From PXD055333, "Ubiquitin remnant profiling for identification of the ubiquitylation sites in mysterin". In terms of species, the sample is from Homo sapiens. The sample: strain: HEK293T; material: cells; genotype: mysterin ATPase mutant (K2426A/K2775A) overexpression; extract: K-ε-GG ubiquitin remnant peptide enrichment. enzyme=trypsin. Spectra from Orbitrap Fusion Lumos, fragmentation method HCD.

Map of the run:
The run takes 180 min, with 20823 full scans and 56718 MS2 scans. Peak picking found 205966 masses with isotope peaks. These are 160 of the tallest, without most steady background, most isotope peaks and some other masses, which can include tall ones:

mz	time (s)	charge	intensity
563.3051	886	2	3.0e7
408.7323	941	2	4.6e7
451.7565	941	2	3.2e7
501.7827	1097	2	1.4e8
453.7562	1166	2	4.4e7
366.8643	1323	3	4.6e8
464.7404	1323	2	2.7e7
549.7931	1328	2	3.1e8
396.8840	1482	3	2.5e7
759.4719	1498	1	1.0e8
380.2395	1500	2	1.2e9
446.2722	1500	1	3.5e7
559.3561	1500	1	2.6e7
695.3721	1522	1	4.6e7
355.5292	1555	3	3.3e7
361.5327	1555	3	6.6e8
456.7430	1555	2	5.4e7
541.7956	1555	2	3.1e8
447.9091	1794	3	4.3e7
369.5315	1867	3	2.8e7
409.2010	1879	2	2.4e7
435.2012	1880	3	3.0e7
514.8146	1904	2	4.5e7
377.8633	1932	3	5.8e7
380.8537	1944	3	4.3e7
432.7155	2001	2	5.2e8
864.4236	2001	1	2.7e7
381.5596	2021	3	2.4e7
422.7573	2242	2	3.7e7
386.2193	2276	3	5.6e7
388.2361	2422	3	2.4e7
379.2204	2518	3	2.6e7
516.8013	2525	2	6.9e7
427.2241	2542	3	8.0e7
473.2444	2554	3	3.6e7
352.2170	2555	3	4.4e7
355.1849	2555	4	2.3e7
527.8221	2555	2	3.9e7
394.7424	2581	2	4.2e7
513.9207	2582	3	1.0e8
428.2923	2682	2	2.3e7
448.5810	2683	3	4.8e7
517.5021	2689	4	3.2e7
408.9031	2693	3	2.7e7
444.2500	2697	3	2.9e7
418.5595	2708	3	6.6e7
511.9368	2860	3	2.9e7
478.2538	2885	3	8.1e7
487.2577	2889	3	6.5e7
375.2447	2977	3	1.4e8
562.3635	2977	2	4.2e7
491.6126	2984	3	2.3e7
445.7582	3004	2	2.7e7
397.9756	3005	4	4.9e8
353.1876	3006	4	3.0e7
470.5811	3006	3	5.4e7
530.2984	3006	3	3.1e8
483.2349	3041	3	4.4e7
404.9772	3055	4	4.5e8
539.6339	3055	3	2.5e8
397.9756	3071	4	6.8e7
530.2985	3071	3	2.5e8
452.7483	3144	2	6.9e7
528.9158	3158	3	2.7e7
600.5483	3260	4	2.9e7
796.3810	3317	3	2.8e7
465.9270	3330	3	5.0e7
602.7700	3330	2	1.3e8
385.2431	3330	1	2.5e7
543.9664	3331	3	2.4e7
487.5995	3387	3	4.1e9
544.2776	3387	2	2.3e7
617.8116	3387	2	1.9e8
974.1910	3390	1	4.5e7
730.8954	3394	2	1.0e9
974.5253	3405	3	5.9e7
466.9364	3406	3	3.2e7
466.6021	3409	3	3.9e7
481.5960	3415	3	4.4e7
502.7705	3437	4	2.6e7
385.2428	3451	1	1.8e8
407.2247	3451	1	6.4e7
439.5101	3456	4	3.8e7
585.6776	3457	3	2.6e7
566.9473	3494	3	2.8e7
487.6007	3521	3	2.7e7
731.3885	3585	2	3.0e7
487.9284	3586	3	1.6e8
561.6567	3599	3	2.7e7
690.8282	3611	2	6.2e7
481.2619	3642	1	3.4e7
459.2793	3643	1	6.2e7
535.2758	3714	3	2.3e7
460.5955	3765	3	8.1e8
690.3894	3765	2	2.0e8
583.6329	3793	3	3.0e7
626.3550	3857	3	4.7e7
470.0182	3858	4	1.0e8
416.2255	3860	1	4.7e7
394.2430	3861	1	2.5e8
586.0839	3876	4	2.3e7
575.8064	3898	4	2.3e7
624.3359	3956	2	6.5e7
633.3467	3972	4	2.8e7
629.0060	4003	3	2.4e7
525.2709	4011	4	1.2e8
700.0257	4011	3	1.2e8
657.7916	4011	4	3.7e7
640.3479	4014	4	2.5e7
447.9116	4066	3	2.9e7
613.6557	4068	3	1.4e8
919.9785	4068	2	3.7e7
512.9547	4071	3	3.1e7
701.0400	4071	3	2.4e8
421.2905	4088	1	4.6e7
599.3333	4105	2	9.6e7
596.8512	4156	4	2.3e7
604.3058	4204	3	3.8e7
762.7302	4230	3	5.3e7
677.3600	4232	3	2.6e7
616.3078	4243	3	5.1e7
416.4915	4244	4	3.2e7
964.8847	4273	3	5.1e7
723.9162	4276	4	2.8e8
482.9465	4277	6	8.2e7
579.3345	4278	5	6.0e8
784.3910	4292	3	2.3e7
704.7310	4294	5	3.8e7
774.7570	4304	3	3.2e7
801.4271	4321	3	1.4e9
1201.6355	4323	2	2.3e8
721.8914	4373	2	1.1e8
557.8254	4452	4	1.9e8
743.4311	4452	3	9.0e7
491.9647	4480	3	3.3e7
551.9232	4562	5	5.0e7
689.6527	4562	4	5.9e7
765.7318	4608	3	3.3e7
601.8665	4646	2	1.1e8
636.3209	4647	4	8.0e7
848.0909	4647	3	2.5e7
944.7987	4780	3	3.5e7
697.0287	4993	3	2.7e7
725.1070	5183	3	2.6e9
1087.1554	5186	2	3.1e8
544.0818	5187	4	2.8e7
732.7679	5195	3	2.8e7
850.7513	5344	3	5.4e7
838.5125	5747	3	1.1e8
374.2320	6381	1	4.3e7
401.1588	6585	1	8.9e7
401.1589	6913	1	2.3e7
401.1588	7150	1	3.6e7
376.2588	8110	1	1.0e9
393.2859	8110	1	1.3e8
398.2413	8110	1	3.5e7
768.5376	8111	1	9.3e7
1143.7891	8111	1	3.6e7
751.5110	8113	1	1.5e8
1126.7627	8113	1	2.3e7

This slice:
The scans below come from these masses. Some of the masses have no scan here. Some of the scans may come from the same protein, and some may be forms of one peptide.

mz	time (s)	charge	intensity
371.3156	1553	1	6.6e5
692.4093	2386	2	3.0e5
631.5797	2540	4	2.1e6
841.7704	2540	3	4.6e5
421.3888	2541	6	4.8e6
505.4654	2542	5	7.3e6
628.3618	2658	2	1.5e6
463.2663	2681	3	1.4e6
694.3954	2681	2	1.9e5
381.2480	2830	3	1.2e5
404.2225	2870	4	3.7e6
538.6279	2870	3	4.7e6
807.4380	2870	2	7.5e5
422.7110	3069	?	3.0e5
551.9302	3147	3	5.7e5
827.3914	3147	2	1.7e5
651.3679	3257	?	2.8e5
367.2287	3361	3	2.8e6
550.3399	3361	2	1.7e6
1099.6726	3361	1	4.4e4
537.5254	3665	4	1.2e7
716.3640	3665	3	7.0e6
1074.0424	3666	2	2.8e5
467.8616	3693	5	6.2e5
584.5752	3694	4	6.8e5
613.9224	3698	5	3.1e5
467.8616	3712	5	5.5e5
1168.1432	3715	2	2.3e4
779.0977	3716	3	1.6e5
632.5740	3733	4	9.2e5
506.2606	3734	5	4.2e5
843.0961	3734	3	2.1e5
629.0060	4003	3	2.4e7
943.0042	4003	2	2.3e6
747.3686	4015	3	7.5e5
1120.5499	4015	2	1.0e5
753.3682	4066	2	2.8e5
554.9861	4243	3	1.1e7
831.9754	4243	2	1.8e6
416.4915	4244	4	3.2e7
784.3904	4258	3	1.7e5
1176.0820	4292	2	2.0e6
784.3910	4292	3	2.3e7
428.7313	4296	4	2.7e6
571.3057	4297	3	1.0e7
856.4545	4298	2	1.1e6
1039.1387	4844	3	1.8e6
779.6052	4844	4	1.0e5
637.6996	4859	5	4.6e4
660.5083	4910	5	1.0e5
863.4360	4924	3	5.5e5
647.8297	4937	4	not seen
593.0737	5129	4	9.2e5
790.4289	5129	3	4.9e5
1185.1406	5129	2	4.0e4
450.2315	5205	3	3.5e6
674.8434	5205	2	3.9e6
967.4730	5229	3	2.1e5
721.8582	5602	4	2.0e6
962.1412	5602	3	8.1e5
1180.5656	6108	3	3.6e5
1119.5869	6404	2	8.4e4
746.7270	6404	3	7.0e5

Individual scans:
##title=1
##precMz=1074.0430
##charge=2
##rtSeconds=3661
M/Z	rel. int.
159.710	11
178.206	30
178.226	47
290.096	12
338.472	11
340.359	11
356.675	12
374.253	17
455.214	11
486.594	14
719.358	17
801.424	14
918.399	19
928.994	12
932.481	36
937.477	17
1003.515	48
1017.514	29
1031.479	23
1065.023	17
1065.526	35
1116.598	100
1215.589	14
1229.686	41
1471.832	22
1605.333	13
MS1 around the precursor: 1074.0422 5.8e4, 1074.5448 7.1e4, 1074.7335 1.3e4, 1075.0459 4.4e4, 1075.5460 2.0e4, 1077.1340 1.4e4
Assigned peaks: 374.253: y3, 719.358: y6, 932.481: y8, 1003.515: y9, 1116.598: y10, 1229.686: y11, 1471.832: y12, 937.477: y16^2+, 1017.514: y17^2+, 918.399: b7, 1031.479: b8, 1215.589: b10, 801.424: y7-NH3, 1065.023: parent-H2O^2+, 1065.526: parent-NH3^2+
Shortlist:
- LC(cam)GTDEK(gg)ILANVTEDAKR [99%]
Protein: E3 ubiquitin-protein ligase RNF213 (RNF213, Q63HN8)

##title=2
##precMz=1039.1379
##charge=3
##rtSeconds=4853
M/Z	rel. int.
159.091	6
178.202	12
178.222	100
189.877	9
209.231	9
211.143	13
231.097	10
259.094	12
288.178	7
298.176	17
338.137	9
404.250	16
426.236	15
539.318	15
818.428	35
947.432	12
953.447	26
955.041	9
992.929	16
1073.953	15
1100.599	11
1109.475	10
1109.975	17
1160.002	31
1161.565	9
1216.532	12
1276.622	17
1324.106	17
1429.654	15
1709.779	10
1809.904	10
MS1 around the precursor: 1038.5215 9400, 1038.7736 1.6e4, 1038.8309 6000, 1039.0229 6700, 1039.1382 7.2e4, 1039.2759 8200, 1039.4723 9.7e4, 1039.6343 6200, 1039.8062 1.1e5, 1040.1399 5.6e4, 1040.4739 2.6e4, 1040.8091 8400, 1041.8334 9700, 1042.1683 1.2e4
Assigned peaks: 404.250: y4, 818.428: y8, 1276.622: y11, 1709.779: y14, 1073.953: y17^2+, 1109.475: y18^2+, 1160.002: y19^2+, 1216.532: y20^2+, 1324.106: y22^2+, 259.094: b2, 338.137: b3-H2O, 231.097: a2, 298.176: internal-PLS, 426.236: internal-PLSQ, 539.318: internal-PLSQI, 159.091: immonium W, 1109.975: y18^2+ isotope
Shortlist:
- EEPLSQITAYC(cam)NSC(cam)WDTK(gg)GLEDSVAK [90%]
Protein: E3 ubiquitin-protein ligase RNF213 (RNF213, Q63HN8)

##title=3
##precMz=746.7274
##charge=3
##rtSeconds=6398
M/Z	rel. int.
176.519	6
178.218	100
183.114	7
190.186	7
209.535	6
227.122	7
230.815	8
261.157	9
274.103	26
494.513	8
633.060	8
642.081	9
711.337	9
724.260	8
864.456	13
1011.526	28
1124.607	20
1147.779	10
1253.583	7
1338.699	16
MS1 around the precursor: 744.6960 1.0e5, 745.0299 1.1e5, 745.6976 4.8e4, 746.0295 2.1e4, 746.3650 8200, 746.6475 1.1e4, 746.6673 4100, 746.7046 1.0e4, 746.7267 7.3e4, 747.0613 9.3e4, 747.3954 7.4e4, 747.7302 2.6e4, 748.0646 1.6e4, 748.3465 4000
Assigned peaks: 261.157: y2, 864.456: y6, 1011.526: y7, 1124.607: y8, 1338.699: y10, 274.103: b3
Shortlist:
- SGEVTLAEIDVIFK(gg)DFVNK [90%]
Protein: E3 ubiquitin-protein ligase RNF213 (RNF213, Q63HN8)

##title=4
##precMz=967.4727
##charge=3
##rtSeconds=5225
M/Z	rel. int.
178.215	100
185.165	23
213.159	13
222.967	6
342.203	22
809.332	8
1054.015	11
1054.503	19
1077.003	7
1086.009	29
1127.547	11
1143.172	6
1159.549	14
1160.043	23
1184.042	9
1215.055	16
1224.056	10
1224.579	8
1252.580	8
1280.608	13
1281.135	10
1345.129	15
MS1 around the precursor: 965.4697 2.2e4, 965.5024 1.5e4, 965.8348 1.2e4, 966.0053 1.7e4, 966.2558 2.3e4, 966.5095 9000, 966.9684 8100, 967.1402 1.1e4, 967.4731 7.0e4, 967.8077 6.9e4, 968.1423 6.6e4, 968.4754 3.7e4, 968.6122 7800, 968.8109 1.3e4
Assigned peaks: 809.332: y6, 1086.009: y17^2+, 1159.549: y18^2+, 213.159: b2, 342.203: b3, 1054.015: y17-CH4SO^2+, 1077.003: y17-H2O^2+, 1127.547: y18-CH4SO^2+, 1215.055: y19-NH3^2+, 185.165: a2, 1160.043: y18^2+ isotope
Shortlist:
- LVEIQFPAEHGWK(gg)ESLLGDM(ox)EWR [60%]
Protein: E3 ubiquitin-protein ligase RNF213 (RNF213, Q63HN8), if the peptide is right

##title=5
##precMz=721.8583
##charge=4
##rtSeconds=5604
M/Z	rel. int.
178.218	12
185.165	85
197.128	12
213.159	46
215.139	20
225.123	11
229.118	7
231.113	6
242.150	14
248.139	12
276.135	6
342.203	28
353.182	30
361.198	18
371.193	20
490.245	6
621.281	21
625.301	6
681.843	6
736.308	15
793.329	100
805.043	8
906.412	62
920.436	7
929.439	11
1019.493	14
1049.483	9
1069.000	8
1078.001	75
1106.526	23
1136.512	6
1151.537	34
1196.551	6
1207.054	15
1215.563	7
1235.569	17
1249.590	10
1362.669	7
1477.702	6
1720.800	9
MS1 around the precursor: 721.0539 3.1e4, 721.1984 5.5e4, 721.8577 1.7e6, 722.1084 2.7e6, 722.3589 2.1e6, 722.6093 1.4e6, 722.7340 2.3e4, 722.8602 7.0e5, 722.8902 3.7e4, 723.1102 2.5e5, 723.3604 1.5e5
Assigned peaks: 361.198: y2, 490.245: y3, 621.281: y4, 736.308: y5, 793.329: y6, 906.412: y7, 1019.493: y8, 1106.526: y9, 1235.569: y10, 1477.702: y11, 1720.800: y13, 929.439: y14^2+, 1078.001: y17^2+, 1151.537: y18^2+, 1215.563: y19^2+, 213.159: b2, 342.203: b3, 920.436: y14-H2O^2+, 1069.000: y17-H2O^2+, 1207.054: y19-NH3^2+, 185.165: a2, 229.118: internal-VE, 242.150: internal-IQ, 248.139: internal-QF-CO, 276.135: internal-QF, 353.182: internal-EIQ-H2O, 371.193: internal-EIQ
Shortlist:
- LVEIQFPAEHGWK(gg)ESLLGDMEWR [99%]
Protein: E3 ubiquitin-protein ligase RNF213 (RNF213, Q63HN8)

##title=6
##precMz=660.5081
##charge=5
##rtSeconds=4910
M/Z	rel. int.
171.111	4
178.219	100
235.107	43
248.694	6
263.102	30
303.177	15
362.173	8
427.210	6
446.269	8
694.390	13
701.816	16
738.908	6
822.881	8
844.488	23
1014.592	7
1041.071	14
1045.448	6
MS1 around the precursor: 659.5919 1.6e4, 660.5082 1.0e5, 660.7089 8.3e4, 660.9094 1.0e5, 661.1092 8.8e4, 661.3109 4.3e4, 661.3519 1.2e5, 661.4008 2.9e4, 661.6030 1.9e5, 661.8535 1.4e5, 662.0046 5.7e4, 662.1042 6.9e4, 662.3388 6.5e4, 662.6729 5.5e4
Assigned peaks: 303.177: y2, 701.816: y11^2+, 822.881: y12^2+, 263.102: b2, 362.173: b3, 235.107: a2
Shortlist:
- DFVNK(gg)YTDLDSELK(gg)IMC(cam)TVDHQDQR [35%]
Protein: E3 ubiquitin-protein ligase RNF213 (RNF213, Q63HN8), if the peptide is right

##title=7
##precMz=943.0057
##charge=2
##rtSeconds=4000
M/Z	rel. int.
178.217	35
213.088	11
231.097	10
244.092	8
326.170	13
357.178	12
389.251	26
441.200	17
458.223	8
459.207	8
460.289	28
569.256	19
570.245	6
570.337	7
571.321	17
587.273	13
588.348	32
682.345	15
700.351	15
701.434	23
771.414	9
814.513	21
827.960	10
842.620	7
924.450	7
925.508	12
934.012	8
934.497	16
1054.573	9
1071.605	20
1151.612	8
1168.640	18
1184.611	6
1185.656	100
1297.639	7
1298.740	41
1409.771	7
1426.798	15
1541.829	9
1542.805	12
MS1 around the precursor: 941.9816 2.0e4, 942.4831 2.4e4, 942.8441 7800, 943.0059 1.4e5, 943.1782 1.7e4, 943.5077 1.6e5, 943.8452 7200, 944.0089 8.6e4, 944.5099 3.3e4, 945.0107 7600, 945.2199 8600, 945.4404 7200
Assigned peaks: 389.251: y2, 460.289: y3, 588.348: y4, 701.434: y5, 814.513: y6, 1071.605: y8, 1185.656: y9, 1298.740: y10, 1426.798: y11, 1541.829: y12, 771.414: y12^2+, 827.960: y13^2+, 231.097: b2, 459.207: b4, 587.273: b5, 700.351: b6, 570.337: y4-H2O, 571.321: y4-NH3, 1054.573: y8-NH3, 1168.640: y9-NH3, 1409.771: y11-NH3, 213.088: b2-H2O, 326.170: b3-H2O, 441.200: b4-H2O, 569.256: b5-H2O, 570.245: b5-NH3, 682.345: b6-H2O, 924.450: b8-H2O, 934.012: parent-H2O^2+, 934.497: parent-NH3^2+, 244.092: internal-DQ, 357.178: internal-LDQ, 458.223: internal-TLDQ
Shortlist:
- ETLDQINQELIQAK(gg)K [99%]
Protein: E3 ubiquitin-protein ligase RNF213 (RNF213, Q63HN8)

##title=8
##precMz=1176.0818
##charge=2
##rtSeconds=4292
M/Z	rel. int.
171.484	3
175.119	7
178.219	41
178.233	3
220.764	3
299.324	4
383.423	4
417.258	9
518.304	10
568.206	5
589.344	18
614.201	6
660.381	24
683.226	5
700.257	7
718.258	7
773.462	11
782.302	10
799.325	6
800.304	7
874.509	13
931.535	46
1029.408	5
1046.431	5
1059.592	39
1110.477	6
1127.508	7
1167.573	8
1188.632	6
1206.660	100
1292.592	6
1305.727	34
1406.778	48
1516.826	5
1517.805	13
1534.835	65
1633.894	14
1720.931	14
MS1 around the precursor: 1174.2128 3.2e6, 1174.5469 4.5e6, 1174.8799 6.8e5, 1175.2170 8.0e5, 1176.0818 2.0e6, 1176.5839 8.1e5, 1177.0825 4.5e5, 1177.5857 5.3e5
Assigned peaks: 175.119: y1, 417.258: y2, 518.304: y3, 589.344: y4, 660.381: y5, 773.462: y6, 874.509: y7, 931.535: y8, 1059.592: y9, 1206.660: y10, 1305.727: y11, 1406.778: y12, 1534.835: y13, 1633.894: y14, 1720.931: y15, 718.258: b7, 1046.431: b10, 1292.592: b12, 1188.632: y10-H2O, 1516.826: y13-H2O, 1517.805: y13-NH3, 614.201: b6-NH3, 700.257: b7-H2O, 799.325: b8-H2O, 800.304: b8-NH3, 1029.408: b10-NH3, 1127.508: b11-H2O, 1167.573: parent-NH3^2+
Shortlist:
- DETGNNSVQTVFQGTLAATK(gg)R [99%]
Protein: E3 ubiquitin-protein ligase RNF213 (RNF213, Q63HN8)

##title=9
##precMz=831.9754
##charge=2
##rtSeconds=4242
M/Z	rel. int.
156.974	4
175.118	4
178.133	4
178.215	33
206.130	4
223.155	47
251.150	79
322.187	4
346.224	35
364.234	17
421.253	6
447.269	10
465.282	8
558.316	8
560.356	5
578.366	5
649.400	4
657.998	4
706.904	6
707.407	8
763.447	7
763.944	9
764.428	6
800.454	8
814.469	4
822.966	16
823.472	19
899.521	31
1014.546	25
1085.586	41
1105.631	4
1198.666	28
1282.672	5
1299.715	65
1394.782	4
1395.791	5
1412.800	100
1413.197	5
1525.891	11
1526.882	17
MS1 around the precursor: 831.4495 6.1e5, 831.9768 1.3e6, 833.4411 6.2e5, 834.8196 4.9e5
Assigned peaks: 175.118: y1, 322.187: y2, 421.253: y3, 558.316: y4, 800.454: y5, 899.521: y6, 1014.546: y7, 1085.586: y8, 1198.666: y9, 1299.715: y10, 1412.800: y11, 706.904: y11^2+, 1525.891: y12, 763.447: y12^2+, 251.150: b2, 364.234: b3, 465.282: b4, 578.366: b5, 649.400: b6, 764.428: b7, 1105.631: b9, 1394.782: y11-H2O, 346.224: b3-H2O, 447.269: b4-H2O, 560.356: b5-H2O, 223.155: a2, 822.966: parent-H2O^2+, 707.407: y11^2+ isotope, 763.944: y12^2+ isotope, 823.472: parent-H2O^2+ isotope, 1395.791: y11-H2O isotope, 1526.882: y12 isotope
Shortlist:
- HLLTLADVK(gg)HVFR [99%]
Protein: E3 ubiquitin-protein ligase RNF213 (RNF213, Q63HN8)

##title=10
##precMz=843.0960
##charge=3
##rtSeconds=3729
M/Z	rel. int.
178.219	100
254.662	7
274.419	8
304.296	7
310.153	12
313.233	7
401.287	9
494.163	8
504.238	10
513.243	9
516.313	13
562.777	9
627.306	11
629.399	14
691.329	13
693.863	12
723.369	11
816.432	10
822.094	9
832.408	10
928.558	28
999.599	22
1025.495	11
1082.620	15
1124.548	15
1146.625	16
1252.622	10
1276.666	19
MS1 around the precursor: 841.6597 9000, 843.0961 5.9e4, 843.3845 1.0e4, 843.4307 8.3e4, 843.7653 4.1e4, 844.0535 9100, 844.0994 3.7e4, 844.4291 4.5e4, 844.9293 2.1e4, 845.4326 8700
Assigned peaks: 401.287: y3, 516.313: y4, 629.399: y5, 928.558: y7, 999.599: y8, 1146.625: y9, 310.153: b3, 723.369: b6, 1025.495: b9, 513.243: b9^2+, 1124.548: b10, 562.777: b10^2+, 1252.622: b11, 691.329: b12^2+, 693.863: y11-NH3^2+, 504.238: b9-H2O^2+
Shortlist:
- ATHYHLSSQVQEM(ox)AGK(gg)IDLLR [99%]
Protein: E3 ubiquitin-protein ligase RNF213 (RNF213, Q63HN8)

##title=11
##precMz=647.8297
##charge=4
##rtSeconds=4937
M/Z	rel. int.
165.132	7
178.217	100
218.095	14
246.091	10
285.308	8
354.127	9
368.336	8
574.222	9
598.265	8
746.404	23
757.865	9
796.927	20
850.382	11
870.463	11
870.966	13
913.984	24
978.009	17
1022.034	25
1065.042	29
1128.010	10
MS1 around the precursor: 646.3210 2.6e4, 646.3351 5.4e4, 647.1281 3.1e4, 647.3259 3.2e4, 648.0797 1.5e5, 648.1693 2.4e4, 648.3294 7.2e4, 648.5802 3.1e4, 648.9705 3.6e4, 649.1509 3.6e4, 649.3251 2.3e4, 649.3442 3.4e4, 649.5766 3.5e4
Assigned peaks: 746.404: y10^2+, 796.927: y11^2+, 870.463: y12^2+, 913.984: y13^2+, 978.009: y15^2+, 1065.042: y17^2+, 246.091: b2, 218.095: a2, 870.966: y12^2+ isotope
Shortlist:
- NMLTSSGASFTYVK(gg)EIEVWRR [90%]
Protein: E3 ubiquitin-protein ligase RNF213 (RNF213, Q63HN8)

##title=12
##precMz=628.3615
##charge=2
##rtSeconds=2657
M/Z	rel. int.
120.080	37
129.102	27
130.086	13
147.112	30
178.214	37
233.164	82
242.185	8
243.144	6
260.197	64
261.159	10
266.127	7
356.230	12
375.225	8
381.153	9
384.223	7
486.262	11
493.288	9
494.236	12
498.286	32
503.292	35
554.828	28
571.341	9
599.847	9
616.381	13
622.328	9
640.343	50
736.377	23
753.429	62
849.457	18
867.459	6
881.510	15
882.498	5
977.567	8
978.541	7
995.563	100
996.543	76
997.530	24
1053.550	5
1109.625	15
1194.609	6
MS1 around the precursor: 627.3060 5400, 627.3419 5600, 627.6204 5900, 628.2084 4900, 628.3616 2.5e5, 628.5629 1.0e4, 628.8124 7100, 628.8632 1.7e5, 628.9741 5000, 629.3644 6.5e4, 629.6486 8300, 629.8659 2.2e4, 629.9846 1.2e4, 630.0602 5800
Assigned peaks: 147.112: y1, 260.197: y2, 375.225: y3, 640.343: y5, 995.563: y7, 498.286: y7^2+, 554.828: y8^2+, 261.159: b2, 503.292: b3, 616.381: b4, 753.429: b5, 881.510: b6, 996.543: b7, 1109.625: b8, 129.102: y1-H2O, 130.086: y1-NH3, 242.185: y2-H2O, 243.144: y4-H2O^2+, 622.328: y5-H2O, 977.567: y7-H2O, 978.541: y7-NH3, 486.262: b3-NH3, 233.164: a2, 266.127: internal-HQ, 356.230: internal-IK(gg), 381.153: internal-HQD, 493.288: internal-K(gg)LH, 494.236: internal-LHQD, 120.080: immonium F
Shortlist:
- FIK(gg)LHQDLK [99%]
Protein: E3 ubiquitin-protein ligase RNF213 (RNF213, Q63HN8)

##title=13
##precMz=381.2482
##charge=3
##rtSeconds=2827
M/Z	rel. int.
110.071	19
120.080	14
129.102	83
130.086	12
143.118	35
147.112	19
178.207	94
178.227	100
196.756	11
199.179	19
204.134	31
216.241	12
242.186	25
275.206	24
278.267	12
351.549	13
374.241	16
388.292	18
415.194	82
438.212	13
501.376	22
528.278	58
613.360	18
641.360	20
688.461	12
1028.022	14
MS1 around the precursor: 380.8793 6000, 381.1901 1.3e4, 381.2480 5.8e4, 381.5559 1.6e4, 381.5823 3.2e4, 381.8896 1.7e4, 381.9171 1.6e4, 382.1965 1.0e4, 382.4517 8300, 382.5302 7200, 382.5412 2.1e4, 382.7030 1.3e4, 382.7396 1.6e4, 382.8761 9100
Assigned peaks: 147.112: y1, 275.206: y2, 388.292: y3, 501.376: y4, 415.194: b3, 528.278: b4, 641.360: b5, 129.102: y1-H2O, 130.086: y1-NH3
Shortlist:
- REELLLLKK [99%]
Protein: E3 ubiquitin-protein ligase RNF213 (RNF213, Q63HN8)

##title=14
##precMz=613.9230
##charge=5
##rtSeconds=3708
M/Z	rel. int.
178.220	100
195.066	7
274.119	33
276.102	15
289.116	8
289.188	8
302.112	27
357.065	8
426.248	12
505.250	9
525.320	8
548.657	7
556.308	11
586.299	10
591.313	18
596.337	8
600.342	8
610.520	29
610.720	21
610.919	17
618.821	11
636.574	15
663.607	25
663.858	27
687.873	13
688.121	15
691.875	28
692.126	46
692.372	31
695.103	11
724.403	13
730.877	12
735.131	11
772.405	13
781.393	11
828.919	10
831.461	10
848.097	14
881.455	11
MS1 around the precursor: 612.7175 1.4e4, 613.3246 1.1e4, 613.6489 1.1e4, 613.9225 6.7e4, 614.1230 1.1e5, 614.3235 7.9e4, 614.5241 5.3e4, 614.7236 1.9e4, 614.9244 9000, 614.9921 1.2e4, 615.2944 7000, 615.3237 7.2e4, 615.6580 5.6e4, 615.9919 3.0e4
Assigned peaks: 289.188: y3, 426.248: y4, 525.320: y5, 724.403: y7, 556.308: y10^2+, 302.112: b2, 781.393: b17^3+, 274.119: a2, 610.520: parent-NH3^5+, 610.720: parent-NH3^5+ isotope, 610.919: parent-NH3^5+ 2nd isotope
Shortlist:
- DWIKDRVEQIK(gg)EYHHLHQAVHAAK [50%]
- DWIK(gg)DRVEQIKEYHHLHQAVHAAK [35%]
The fragments leave the site open.
Protein: E3 ubiquitin-protein ligase RNF213 (RNF213, Q63HN8)

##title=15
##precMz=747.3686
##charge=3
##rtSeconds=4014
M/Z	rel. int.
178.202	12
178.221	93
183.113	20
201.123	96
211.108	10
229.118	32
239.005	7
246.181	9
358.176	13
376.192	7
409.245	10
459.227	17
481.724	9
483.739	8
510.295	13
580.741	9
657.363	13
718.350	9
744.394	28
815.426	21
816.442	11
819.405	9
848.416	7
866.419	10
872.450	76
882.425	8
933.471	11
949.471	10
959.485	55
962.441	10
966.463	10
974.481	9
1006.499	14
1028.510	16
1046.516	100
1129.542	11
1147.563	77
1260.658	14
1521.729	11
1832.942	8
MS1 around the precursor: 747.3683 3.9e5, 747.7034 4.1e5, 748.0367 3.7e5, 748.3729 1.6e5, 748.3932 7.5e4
Assigned peaks: 246.181: y2, 409.245: y3, 510.295: y4, 657.363: y5, 744.394: y6, 815.426: y7, 872.450: y8, 959.485: y9, 1046.516: y10, 1147.563: y11, 1260.658: y12, 1521.729: y14, 882.425: y15^2+, 1006.499: y17^2+, 229.118: b2, 376.192: b3, 1028.510: y10-H2O, 1129.542: y11-H2O, 211.108: b2-H2O, 358.176: b3-H2O, 459.227: b4-H2O, 962.441: b7-H2O, 481.724: b7-H2O^2+, 201.123: a2
Shortlist:
- EVFTK(gg)NM(ox)LTSSGASFTYVK [99%]
Protein: E3 ubiquitin-protein ligase RNF213 (RNF213, Q63HN8)

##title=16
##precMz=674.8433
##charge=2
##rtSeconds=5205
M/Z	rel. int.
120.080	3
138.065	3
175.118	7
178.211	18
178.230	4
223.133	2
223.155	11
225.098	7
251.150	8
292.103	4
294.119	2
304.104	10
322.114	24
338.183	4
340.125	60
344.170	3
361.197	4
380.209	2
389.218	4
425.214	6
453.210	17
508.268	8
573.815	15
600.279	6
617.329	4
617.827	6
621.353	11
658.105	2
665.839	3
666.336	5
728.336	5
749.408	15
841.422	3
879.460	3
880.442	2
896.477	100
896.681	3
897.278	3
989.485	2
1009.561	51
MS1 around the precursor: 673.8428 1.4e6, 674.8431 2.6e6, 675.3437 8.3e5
Assigned peaks: 175.118: y1, 361.197: y2, 508.268: y3, 621.353: y4, 749.408: y5, 896.477: y6, 1009.561: y7, 573.815: y8^2+, 617.329: y9^2+, 340.125: b3, 453.210: b4, 600.279: b5, 728.336: b6, 841.422: b7, 344.170: y2-NH3, 879.460: y6-NH3, 322.114: b3-H2O, 425.214: a4, 665.839: parent-H2O^2+, 666.336: parent-NH3^2+, 223.155: internal-HI-CO, 225.098: internal-SH, 251.150: internal-HI, 338.183: internal-SHI, 389.218: internal-IFQ, 120.080: immonium F, 617.827: y9^2+ isotope
Shortlist:
- DSHIFQLFWR [99%]
Protein: E3 ubiquitin-protein ligase RNF213 (RNF213, Q63HN8)

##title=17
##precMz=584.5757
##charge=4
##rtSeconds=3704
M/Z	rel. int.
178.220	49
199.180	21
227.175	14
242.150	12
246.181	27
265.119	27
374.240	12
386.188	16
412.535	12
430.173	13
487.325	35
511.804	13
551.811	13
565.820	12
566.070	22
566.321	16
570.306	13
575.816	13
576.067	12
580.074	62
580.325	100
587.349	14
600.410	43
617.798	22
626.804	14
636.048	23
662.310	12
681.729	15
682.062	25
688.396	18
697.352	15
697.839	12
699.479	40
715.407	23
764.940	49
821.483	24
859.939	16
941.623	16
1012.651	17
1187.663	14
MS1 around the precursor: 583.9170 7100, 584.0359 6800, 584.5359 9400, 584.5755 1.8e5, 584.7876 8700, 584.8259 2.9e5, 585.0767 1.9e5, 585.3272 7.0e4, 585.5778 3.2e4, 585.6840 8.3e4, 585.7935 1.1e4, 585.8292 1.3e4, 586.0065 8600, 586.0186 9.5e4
Assigned peaks: 246.181: y2, 374.240: y3, 487.325: y4, 600.410: y5, 699.479: y6, 941.623: y7, 1012.651: y8, 636.048: y16^3+, 681.729: y17^3+, 430.173: b3, 626.804: b10^2+, 697.839: b12^2+, 617.798: b10-H2O^2+, 859.939: b14-NH3^2+, 265.119: a2, 580.074: parent-H2O^4+, 580.325: parent-NH3^4+, 199.180: internal-IL-CO, 227.175: internal-IL, 242.150: internal-LQ, 682.062: y17^3+ isotope
Shortlist:
- EYHHLHQAVHAAK(gg)VILQVK [99%]
Protein: E3 ubiquitin-protein ligase RNF213 (RNF213, Q63HN8)

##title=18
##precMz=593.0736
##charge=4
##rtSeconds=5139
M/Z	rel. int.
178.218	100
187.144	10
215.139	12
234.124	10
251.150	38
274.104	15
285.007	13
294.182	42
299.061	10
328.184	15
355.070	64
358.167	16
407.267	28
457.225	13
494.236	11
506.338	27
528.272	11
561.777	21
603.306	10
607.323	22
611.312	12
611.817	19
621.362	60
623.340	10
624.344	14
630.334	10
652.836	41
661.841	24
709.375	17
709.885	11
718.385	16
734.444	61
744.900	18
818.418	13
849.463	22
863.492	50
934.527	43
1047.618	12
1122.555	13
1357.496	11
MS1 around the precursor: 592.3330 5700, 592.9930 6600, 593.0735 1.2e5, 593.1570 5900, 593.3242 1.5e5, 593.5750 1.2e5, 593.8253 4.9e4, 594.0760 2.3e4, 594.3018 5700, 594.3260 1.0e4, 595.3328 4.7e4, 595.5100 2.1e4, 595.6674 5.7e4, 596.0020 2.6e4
Assigned peaks: 294.182: y2, 407.267: y3, 506.338: y4, 621.362: y5, 734.444: y6, 863.492: y7, 934.527: y8, 1047.618: y9, 251.150: b2, 494.236: b4, 607.323: b5, 849.463: b6, 1122.555: b9, 561.777: b9^2+, 611.312: b10^2+, 661.841: b11^2+, 718.385: b12^2+, 818.418: b14^2+, 652.836: b11-H2O^2+, 709.375: b12-H2O^2+, 744.900: b13-H2O^2+, 187.144: internal-TL-CO, 215.139: internal-TL, 274.104: internal-SGE, 611.817: b10^2+ isotope
Shortlist:
- LHQDLK(gg)SGEVTLAEIDVIFK [99%]
Protein: E3 ubiquitin-protein ligase RNF213 (RNF213, Q63HN8)

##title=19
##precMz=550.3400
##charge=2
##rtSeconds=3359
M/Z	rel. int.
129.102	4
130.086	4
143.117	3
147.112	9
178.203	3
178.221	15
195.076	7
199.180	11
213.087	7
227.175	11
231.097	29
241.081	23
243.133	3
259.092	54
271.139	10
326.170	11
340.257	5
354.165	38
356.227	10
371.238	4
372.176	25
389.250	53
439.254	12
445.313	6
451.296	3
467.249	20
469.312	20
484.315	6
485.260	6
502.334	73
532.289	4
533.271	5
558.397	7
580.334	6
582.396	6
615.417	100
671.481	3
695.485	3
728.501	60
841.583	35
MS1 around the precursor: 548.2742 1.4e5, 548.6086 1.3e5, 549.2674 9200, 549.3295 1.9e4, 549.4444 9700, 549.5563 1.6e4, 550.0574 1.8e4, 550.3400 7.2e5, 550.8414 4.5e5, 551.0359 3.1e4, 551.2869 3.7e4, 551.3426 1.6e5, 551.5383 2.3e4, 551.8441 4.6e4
Assigned peaks: 147.112: y1, 389.250: y2, 502.334: y3, 615.417: y4, 728.501: y5, 841.583: y6, 259.092: b2, 372.176: b3, 485.260: b4, 129.102: y1-H2O, 130.086: y1-NH3, 371.238: y2-H2O, 241.081: b2-H2O, 354.165: b3-H2O, 467.249: b4-H2O, 580.334: b5-H2O, 231.097: a2, 199.180: internal-LL-CO, 227.175: internal-LL, 243.133: internal-EL, 340.257: internal-LLL, 356.227: internal-LK(gg), 469.312: internal-LLK(gg), 582.396: internal-LLLK(gg)
Shortlist:
- EELLLLK(gg)K [99%]
Protein: E3 ubiquitin-protein ligase RNF213 (RNF213, Q63HN8)

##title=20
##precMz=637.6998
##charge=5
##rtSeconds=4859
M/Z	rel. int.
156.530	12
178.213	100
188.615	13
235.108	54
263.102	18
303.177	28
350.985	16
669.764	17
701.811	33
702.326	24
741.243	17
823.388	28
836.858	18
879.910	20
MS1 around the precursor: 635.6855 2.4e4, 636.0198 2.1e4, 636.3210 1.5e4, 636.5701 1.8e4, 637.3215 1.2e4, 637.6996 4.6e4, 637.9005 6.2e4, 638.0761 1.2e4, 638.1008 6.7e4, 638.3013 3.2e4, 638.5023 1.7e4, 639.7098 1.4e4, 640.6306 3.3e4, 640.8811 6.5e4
Assigned peaks: 303.177: y2, 701.811: y11^2+, 263.102: b2, 235.108: a2
Shortlist:
- DFVNK(gg)YTDLDSELKIMC(cam)TVDHQDQR [30%]
- DFVNKYTDLDSELK(gg)IMC(cam)TVDHQDQR [30%]
The fragments leave the site open.
Protein: E3 ubiquitin-protein ligase RNF213 (RNF213, Q63HN8), if the peptide is right

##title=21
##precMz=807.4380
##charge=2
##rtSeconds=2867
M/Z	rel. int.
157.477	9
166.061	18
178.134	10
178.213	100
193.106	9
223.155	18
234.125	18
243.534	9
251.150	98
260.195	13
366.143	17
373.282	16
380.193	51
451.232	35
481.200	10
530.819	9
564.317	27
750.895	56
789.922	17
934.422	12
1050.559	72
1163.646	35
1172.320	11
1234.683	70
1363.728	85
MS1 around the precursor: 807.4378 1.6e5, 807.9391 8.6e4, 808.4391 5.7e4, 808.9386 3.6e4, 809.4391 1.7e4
Assigned peaks: 260.195: y2, 373.282: y3, 1050.559: y8, 1163.646: y9, 1234.683: y10, 1363.728: y11, 750.895: y12^2+, 251.150: b2, 380.193: b3, 451.232: b4, 564.317: b5, 223.155: a2
Shortlist:
- LHEAIC(cam)SSTK(gg)LLK [98%]
Protein: E3 ubiquitin-protein ligase RNF213 (RNF213, Q63HN8)

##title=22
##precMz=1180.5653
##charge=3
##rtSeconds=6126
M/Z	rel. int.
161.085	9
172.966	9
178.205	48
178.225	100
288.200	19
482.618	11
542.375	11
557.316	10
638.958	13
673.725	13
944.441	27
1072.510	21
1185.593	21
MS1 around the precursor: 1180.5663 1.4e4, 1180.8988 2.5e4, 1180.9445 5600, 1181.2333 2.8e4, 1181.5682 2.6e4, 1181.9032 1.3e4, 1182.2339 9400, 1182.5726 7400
Assigned peaks: 288.200: y2, 944.441: y8, 1072.510: y9, 1185.593: y10
Shortlist:
- TFEK(gg)C(cam)IIEAVSSAC(cam)QSQTSILQGFSYSDLR [60%]
Protein: E3 ubiquitin-protein ligase RNF213 (RNF213, Q63HN8), if the peptide is right

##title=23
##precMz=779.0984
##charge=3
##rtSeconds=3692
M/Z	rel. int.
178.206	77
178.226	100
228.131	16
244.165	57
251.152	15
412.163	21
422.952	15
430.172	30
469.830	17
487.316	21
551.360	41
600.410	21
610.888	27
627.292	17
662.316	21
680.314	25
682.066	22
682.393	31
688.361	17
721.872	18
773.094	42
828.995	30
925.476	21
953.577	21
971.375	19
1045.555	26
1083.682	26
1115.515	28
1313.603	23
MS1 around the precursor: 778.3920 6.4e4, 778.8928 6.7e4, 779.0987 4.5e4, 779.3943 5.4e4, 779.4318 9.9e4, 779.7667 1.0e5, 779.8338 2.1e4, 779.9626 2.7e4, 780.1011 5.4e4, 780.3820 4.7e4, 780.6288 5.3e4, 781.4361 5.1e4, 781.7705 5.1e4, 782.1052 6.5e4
The same neutral mass as scan 17, in a different charge state and at about the same time. The peaks in common include scan 17's b3, y4 and y5.
Assigned peaks: 487.316: y4, 244.165: y4^2+, 600.410: y5, 1083.682: y9, 610.888: y10^2+, 953.577: y16^2+, 430.172: b3, 680.314: b5, 662.316: b11^2+, 1045.555: b17^2+, 412.163: b3-H2O, 773.094: parent-H2O^3+, 251.152: internal-HL
Shortlist:
- EYHHLHQAVHAAK(gg)VILQVK [90%]
Protein: E3 ubiquitin-protein ligase RNF213 (RNF213, Q63HN8)

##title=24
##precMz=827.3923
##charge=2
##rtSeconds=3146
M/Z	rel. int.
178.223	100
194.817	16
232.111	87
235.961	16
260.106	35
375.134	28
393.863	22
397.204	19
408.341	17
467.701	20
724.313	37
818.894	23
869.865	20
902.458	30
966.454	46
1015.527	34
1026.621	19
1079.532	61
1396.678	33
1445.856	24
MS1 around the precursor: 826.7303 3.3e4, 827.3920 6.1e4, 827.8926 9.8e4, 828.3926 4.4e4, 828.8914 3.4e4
Assigned peaks: 724.313: y6, 966.454: y7, 1079.532: y8, 260.106: b2, 375.134: b3, 902.458: y7-CH4SO, 232.111: a2, 818.894: parent-NH3^2+
Shortlist:
- C(cam)VDSLLK(gg)M(ox)C(cam)GNVK [90%]
Protein: E3 ubiquitin-protein ligase RNF213 (RNF213, Q63HN8)

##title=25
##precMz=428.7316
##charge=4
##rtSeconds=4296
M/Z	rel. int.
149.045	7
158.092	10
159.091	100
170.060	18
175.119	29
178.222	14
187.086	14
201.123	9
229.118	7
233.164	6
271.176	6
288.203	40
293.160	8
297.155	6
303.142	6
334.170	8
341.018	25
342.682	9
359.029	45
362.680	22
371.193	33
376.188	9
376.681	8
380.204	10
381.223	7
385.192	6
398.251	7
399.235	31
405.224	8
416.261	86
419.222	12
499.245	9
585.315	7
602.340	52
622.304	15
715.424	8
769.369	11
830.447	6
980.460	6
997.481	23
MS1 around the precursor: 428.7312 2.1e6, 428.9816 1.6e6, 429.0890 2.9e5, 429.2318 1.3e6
Assigned peaks: 175.119: y1, 288.203: y2, 416.261: y3, 602.340: y4, 715.424: y5, 830.447: y6, 380.204: b2, 622.304: b4, 769.369: b5, 385.192: b5^2+, 997.481: b7, 499.245: b7^2+, 158.092: y1-NH3, 271.176: y2-NH3, 398.251: y3-H2O, 399.235: y3-NH3, 585.315: y4-NH3, 293.160: y4-NH3^2+, 303.142: b4-NH3^2+, 376.188: b5-H2O^2+, 376.681: b5-NH3^2+, 980.460: b7-NH3, 201.123: internal-LD-CO, 229.118: internal-LD, 159.091: immonium W
Shortlist:
- HK(gg)NQFLDIWQLR [99%]
Protein: E3 ubiquitin-protein ligase RNF213 (RNF213, Q63HN8)

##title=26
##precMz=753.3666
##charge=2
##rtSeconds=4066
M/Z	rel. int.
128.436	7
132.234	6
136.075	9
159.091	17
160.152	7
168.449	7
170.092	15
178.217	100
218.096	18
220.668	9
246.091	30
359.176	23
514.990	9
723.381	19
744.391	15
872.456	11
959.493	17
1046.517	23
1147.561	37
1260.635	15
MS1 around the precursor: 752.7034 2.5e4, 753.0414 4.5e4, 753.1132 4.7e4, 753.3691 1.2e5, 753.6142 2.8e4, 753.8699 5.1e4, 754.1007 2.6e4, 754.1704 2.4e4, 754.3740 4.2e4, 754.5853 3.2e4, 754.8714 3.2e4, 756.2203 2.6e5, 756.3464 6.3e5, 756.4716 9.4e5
Compared with scan 15, the neutral mass is about 734.37 Da lighter. Recurring here: that scan's y6, y8, y9, y10, y11 and y12.
Assigned peaks: 744.391: y6, 872.456: y8, 959.493: y9, 1046.517: y10, 1147.561: y11, 1260.635: y12, 246.091: b2, 359.176: b3, 218.096: a2, 136.075: immonium Y
Shortlist:
- NMLTSSGASFTYVK [90%]
Protein: E3 ubiquitin-protein ligase RNF213 (RNF213, Q63HN8)

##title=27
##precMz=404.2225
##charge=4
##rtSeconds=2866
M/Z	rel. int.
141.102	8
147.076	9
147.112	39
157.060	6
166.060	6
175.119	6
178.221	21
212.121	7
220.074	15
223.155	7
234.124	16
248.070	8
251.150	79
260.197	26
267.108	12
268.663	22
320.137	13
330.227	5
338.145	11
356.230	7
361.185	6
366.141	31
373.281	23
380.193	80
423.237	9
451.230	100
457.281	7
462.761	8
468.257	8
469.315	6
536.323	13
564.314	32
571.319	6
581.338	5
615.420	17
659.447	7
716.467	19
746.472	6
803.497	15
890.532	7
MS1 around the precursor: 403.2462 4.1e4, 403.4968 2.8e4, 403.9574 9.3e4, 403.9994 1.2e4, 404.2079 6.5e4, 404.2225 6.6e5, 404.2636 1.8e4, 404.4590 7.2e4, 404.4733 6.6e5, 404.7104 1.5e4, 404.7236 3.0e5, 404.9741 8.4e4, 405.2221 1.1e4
The same neutral mass as scan 21, at another charge and at about the same time. Recurring here: scan 21's b2, b3, b4, b5, y2 and y3.
Assigned peaks: 147.112: y1, 260.197: y2, 373.281: y3, 615.420: y4, 716.467: y5, 803.497: y6, 890.532: y7, 251.150: b2, 380.193: b3, 451.230: b4, 564.314: b5, 223.155: a2, 423.237: a4, 536.323: a5, 220.074: internal-C(cam)S-CO, 248.070: internal-C(cam)S, 267.108: internal-HE, 320.137: internal-HEA-H2O, 338.145: internal-HEA, 356.230: internal-K(gg)L, 469.315: internal-K(gg)LL
Shortlist:
- LHEAIC(cam)SSTK(gg)LLK [99%]
Protein: E3 ubiquitin-protein ligase RNF213 (RNF213, Q63HN8)

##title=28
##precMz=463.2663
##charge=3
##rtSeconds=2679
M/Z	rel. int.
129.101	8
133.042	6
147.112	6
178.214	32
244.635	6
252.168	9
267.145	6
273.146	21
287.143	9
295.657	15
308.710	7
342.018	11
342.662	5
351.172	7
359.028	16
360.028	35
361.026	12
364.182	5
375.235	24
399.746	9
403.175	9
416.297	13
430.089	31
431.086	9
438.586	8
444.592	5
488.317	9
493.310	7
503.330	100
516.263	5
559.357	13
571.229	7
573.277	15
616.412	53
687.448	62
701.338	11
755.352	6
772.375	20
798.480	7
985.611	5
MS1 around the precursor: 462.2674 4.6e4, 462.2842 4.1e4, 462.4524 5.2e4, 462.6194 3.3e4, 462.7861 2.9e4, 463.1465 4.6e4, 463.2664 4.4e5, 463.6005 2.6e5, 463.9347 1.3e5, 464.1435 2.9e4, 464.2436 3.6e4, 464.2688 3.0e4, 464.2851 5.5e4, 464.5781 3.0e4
Assigned peaks: 147.112: y1, 416.297: y3, 503.330: y4, 252.168: y4^2+, 616.412: y5, 308.710: y5^2+, 687.448: y6, 985.611: y9, 493.310: y9^2+, 403.175: b2, 573.277: b4, 287.143: b4^2+, 701.338: b5, 351.172: b5^2+, 772.375: b6, 129.101: y1-H2O, 798.480: y7-NH3, 399.746: y7-NH3^2+, 342.662: b5-NH3^2+, 755.352: b6-NH3, 133.042: a1
Shortlist:
- C(cam)K(gg)GLQALSLRK [99%]
Protein: E3 ubiquitin-protein ligase RNF213 (RNF213, Q63HN8)

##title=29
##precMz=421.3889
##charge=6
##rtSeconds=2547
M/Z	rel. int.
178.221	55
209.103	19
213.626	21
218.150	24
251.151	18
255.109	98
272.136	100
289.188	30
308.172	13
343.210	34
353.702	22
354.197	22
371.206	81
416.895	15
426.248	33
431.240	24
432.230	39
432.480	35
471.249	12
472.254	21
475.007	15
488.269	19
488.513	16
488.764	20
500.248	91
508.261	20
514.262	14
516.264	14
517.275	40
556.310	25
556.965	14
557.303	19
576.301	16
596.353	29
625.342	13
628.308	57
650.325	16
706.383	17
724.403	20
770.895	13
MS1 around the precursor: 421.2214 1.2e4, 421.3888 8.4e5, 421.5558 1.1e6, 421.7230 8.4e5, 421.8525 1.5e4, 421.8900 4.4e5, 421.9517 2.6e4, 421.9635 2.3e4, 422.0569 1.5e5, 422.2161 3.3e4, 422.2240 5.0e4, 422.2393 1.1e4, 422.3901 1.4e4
Assigned peaks: 218.150: y2, 289.188: y3, 426.248: y4, 213.626: y4^2+, 596.353: y6, 724.403: y7, 431.240: y8^2+, 556.310: y10^2+, 416.895: y11^3+, 706.383: y12^2+, 471.249: y12^3+, 770.895: y13^2+, 514.262: y13^3+, 272.136: b2, 371.206: b3, 500.248: b4, 628.308: b5, 354.197: y7-NH3^2+, 255.109: b2-NH3, 343.210: a3, 472.254: a4, 209.103: internal-HA, 251.151: internal-HL, 308.172: internal-AVH
Shortlist:
- DRVEQIK(gg)EYHHLHQAVHAAK [99%]
Protein: E3 ubiquitin-protein ligase RNF213 (RNF213, Q63HN8)

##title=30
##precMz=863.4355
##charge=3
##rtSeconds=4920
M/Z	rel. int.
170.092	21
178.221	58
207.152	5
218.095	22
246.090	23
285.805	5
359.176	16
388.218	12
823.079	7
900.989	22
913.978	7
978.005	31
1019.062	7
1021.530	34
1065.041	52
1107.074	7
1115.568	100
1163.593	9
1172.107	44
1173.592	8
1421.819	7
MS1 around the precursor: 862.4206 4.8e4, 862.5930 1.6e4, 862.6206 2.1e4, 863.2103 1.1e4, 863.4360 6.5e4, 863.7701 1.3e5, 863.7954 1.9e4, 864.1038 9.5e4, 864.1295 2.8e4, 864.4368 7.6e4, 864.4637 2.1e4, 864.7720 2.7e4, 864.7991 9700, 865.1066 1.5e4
The same neutral mass as scan 11, in a different charge state and at about the same time. Shared peaks include that scan's b2, y13^2+, y15^2+ and y17^2+.
Assigned peaks: 913.978: y13^2+, 978.005: y15^2+, 1021.530: y16^2+, 1065.041: y17^2+, 1115.568: y18^2+, 1172.107: y19^2+, 246.090: b2, 359.176: b3, 1163.593: y19-NH3^2+, 218.095: a2
Shortlist:
- NMLTSSGASFTYVK(gg)EIEVWRR [90%]
Protein: E3 ubiquitin-protein ligase RNF213 (RNF213, Q63HN8)

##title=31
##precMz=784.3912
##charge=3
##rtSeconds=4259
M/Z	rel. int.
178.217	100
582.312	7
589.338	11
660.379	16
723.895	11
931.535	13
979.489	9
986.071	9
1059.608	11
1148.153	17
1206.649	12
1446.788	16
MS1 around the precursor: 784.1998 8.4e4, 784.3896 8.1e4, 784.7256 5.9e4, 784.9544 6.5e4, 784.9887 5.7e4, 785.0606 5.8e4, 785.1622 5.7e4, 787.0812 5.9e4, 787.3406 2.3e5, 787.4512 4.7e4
Same neutral mass as scan 8, in a different charge state. The peaks in common include that scan's y4, y5, y8, y9 and y10.
Assigned peaks: 589.338: y4, 660.379: y5, 931.535: y8, 1059.608: y9, 1206.649: y10
Shortlist:
- DETGNNSVQTVFQGTLAATK(gg)R [90%]
Protein: E3 ubiquitin-protein ligase RNF213 (RNF213, Q63HN8)

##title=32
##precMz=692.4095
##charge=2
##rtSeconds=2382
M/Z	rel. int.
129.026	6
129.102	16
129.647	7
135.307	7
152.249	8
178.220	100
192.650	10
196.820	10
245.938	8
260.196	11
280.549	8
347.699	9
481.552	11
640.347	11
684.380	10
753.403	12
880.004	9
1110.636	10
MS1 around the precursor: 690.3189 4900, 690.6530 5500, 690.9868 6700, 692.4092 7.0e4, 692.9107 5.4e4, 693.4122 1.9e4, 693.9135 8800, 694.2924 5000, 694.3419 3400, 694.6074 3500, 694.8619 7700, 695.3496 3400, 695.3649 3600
Assigned peaks: 260.196: y2, 640.347: y5, 129.102: y1-H2O
Shortlist:
- K(gg)FIKLHQDLK [35%]
- KFIK(gg)LHQDLK [25%]
The fragments leave the site open.
Protein: E3 ubiquitin-protein ligase RNF213 (RNF213, Q63HN8), if the peptide is right

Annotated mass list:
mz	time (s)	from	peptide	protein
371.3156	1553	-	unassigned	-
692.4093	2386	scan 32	K(gg)FIKLHQDLK (only a guess)	RNF213, if the peptide is right
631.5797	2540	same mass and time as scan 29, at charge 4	DRVEQIK(gg)EYHHLHQAVHAAK	RNF213
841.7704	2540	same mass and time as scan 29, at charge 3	DRVEQIK(gg)EYHHLHQAVHAAK	RNF213
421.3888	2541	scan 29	DRVEQIK(gg)EYHHLHQAVHAAK	RNF213
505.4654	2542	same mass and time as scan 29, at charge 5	DRVEQIK(gg)EYHHLHQAVHAAK	RNF213
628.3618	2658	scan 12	FIK(gg)LHQDLK	RNF213
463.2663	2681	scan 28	C(cam)K(gg)GLQALSLRK	RNF213
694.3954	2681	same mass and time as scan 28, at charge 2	C(cam)K(gg)GLQALSLRK	RNF213
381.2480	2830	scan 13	REELLLLKK	RNF213
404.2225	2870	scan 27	LHEAIC(cam)SSTK(gg)LLK	RNF213
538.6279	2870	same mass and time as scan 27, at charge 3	LHEAIC(cam)SSTK(gg)LLK	RNF213
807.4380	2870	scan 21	LHEAIC(cam)SSTK(gg)LLK	RNF213
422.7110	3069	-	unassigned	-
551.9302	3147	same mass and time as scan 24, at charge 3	C(cam)VDSLLK(gg)M(ox)C(cam)GNVK	RNF213
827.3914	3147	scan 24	C(cam)VDSLLK(gg)M(ox)C(cam)GNVK	RNF213
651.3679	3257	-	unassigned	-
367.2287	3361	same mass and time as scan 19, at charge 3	EELLLLK(gg)K	RNF213
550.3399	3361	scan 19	EELLLLK(gg)K	RNF213
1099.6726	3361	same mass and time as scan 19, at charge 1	EELLLLK(gg)K	RNF213
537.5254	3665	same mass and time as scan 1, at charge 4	LC(cam)GTDEK(gg)ILANVTEDAKR	RNF213
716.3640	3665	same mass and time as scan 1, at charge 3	LC(cam)GTDEK(gg)ILANVTEDAKR	RNF213
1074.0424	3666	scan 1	LC(cam)GTDEK(gg)ILANVTEDAKR	RNF213
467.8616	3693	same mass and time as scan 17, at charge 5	EYHHLHQAVHAAK(gg)VILQVK	RNF213
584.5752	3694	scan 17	EYHHLHQAVHAAK(gg)VILQVK	RNF213
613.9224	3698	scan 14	DWIKDRVEQIK(gg)EYHHLHQAVHAAK (site uncertain)	RNF213
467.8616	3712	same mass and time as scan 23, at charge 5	EYHHLHQAVHAAK(gg)VILQVK	RNF213
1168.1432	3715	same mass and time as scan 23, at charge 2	EYHHLHQAVHAAK(gg)VILQVK	RNF213
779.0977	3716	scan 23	EYHHLHQAVHAAK(gg)VILQVK	RNF213
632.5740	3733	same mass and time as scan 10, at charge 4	ATHYHLSSQVQEM(ox)AGK(gg)IDLLR	RNF213
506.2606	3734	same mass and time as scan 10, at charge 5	ATHYHLSSQVQEM(ox)AGK(gg)IDLLR	RNF213
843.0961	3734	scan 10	ATHYHLSSQVQEM(ox)AGK(gg)IDLLR	RNF213
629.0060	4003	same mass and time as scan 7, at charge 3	ETLDQINQELIQAK(gg)K	RNF213
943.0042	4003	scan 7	ETLDQINQELIQAK(gg)K	RNF213
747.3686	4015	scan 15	EVFTK(gg)NM(ox)LTSSGASFTYVK	RNF213
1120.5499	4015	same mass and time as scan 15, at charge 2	EVFTK(gg)NM(ox)LTSSGASFTYVK	RNF213
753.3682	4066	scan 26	NMLTSSGASFTYVK	RNF213
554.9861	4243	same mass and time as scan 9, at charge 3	HLLTLADVK(gg)HVFR	RNF213
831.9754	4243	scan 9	HLLTLADVK(gg)HVFR	RNF213
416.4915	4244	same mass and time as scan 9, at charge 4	HLLTLADVK(gg)HVFR	RNF213
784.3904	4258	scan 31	DETGNNSVQTVFQGTLAATK(gg)R	RNF213
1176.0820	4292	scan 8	DETGNNSVQTVFQGTLAATK(gg)R	RNF213
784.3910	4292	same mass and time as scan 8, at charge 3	DETGNNSVQTVFQGTLAATK(gg)R	RNF213
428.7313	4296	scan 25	HK(gg)NQFLDIWQLR	RNF213
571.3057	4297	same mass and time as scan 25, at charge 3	HK(gg)NQFLDIWQLR	RNF213
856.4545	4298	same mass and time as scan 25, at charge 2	HK(gg)NQFLDIWQLR	RNF213
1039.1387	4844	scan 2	EEPLSQITAYC(cam)NSC(cam)WDTK(gg)GLEDSVAK	RNF213
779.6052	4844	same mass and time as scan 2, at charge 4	EEPLSQITAYC(cam)NSC(cam)WDTK(gg)GLEDSVAK	RNF213
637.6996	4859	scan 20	DFVNK(gg)YTDLDSELKIMC(cam)TVDHQDQR (only a guess)	RNF213, if the peptide is right
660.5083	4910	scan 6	DFVNK(gg)YTDLDSELK(gg)IMC(cam)TVDHQDQR (only a guess)	RNF213, if the peptide is right
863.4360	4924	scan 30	NMLTSSGASFTYVK(gg)EIEVWRR	RNF213
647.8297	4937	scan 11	NMLTSSGASFTYVK(gg)EIEVWRR	RNF213
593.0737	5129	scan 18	LHQDLK(gg)SGEVTLAEIDVIFK	RNF213
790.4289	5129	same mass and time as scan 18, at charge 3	LHQDLK(gg)SGEVTLAEIDVIFK	RNF213
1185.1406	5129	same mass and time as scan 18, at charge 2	LHQDLK(gg)SGEVTLAEIDVIFK	RNF213
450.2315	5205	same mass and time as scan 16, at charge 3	DSHIFQLFWR	RNF213
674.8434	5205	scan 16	DSHIFQLFWR	RNF213
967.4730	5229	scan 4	LVEIQFPAEHGWK(gg)ESLLGDM(ox)EWR (uncertain)	RNF213, if the peptide is right
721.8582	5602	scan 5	LVEIQFPAEHGWK(gg)ESLLGDMEWR	RNF213
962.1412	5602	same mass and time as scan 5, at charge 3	LVEIQFPAEHGWK(gg)ESLLGDMEWR	RNF213
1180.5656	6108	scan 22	TFEK(gg)C(cam)IIEAVSSAC(cam)QSQTSILQGFSYSDLR (uncertain)	RNF213, if the peptide is right
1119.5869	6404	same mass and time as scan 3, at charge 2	SGEVTLAEIDVIFK(gg)DFVNK	RNF213
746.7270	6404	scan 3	SGEVTLAEIDVIFK(gg)DFVNK	RNF213

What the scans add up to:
- Scans 1, 2, 3, 5, 7, 8, 9, 10, 11, 12, 13, 14, 15, 16, 17, 18, 19, 21, 23, 24, 25, 26, 27, 28, 29, 30 and 31: 23 peptides of E3 ubiquitin-protein ligase RNF213 (RNF213, Q63HN8). These scans cover residues 851-863, 892-912, 916-964, 968-993, 1050-1080, 1112-1123, 1144-1152, 1156-1168, 1208-1238, 1286-1313, 1334-1363, 1391-1405 and 1415-1425 of its 5207 residues. Scans 4, 6, 20, 22 and 32 may belong here too.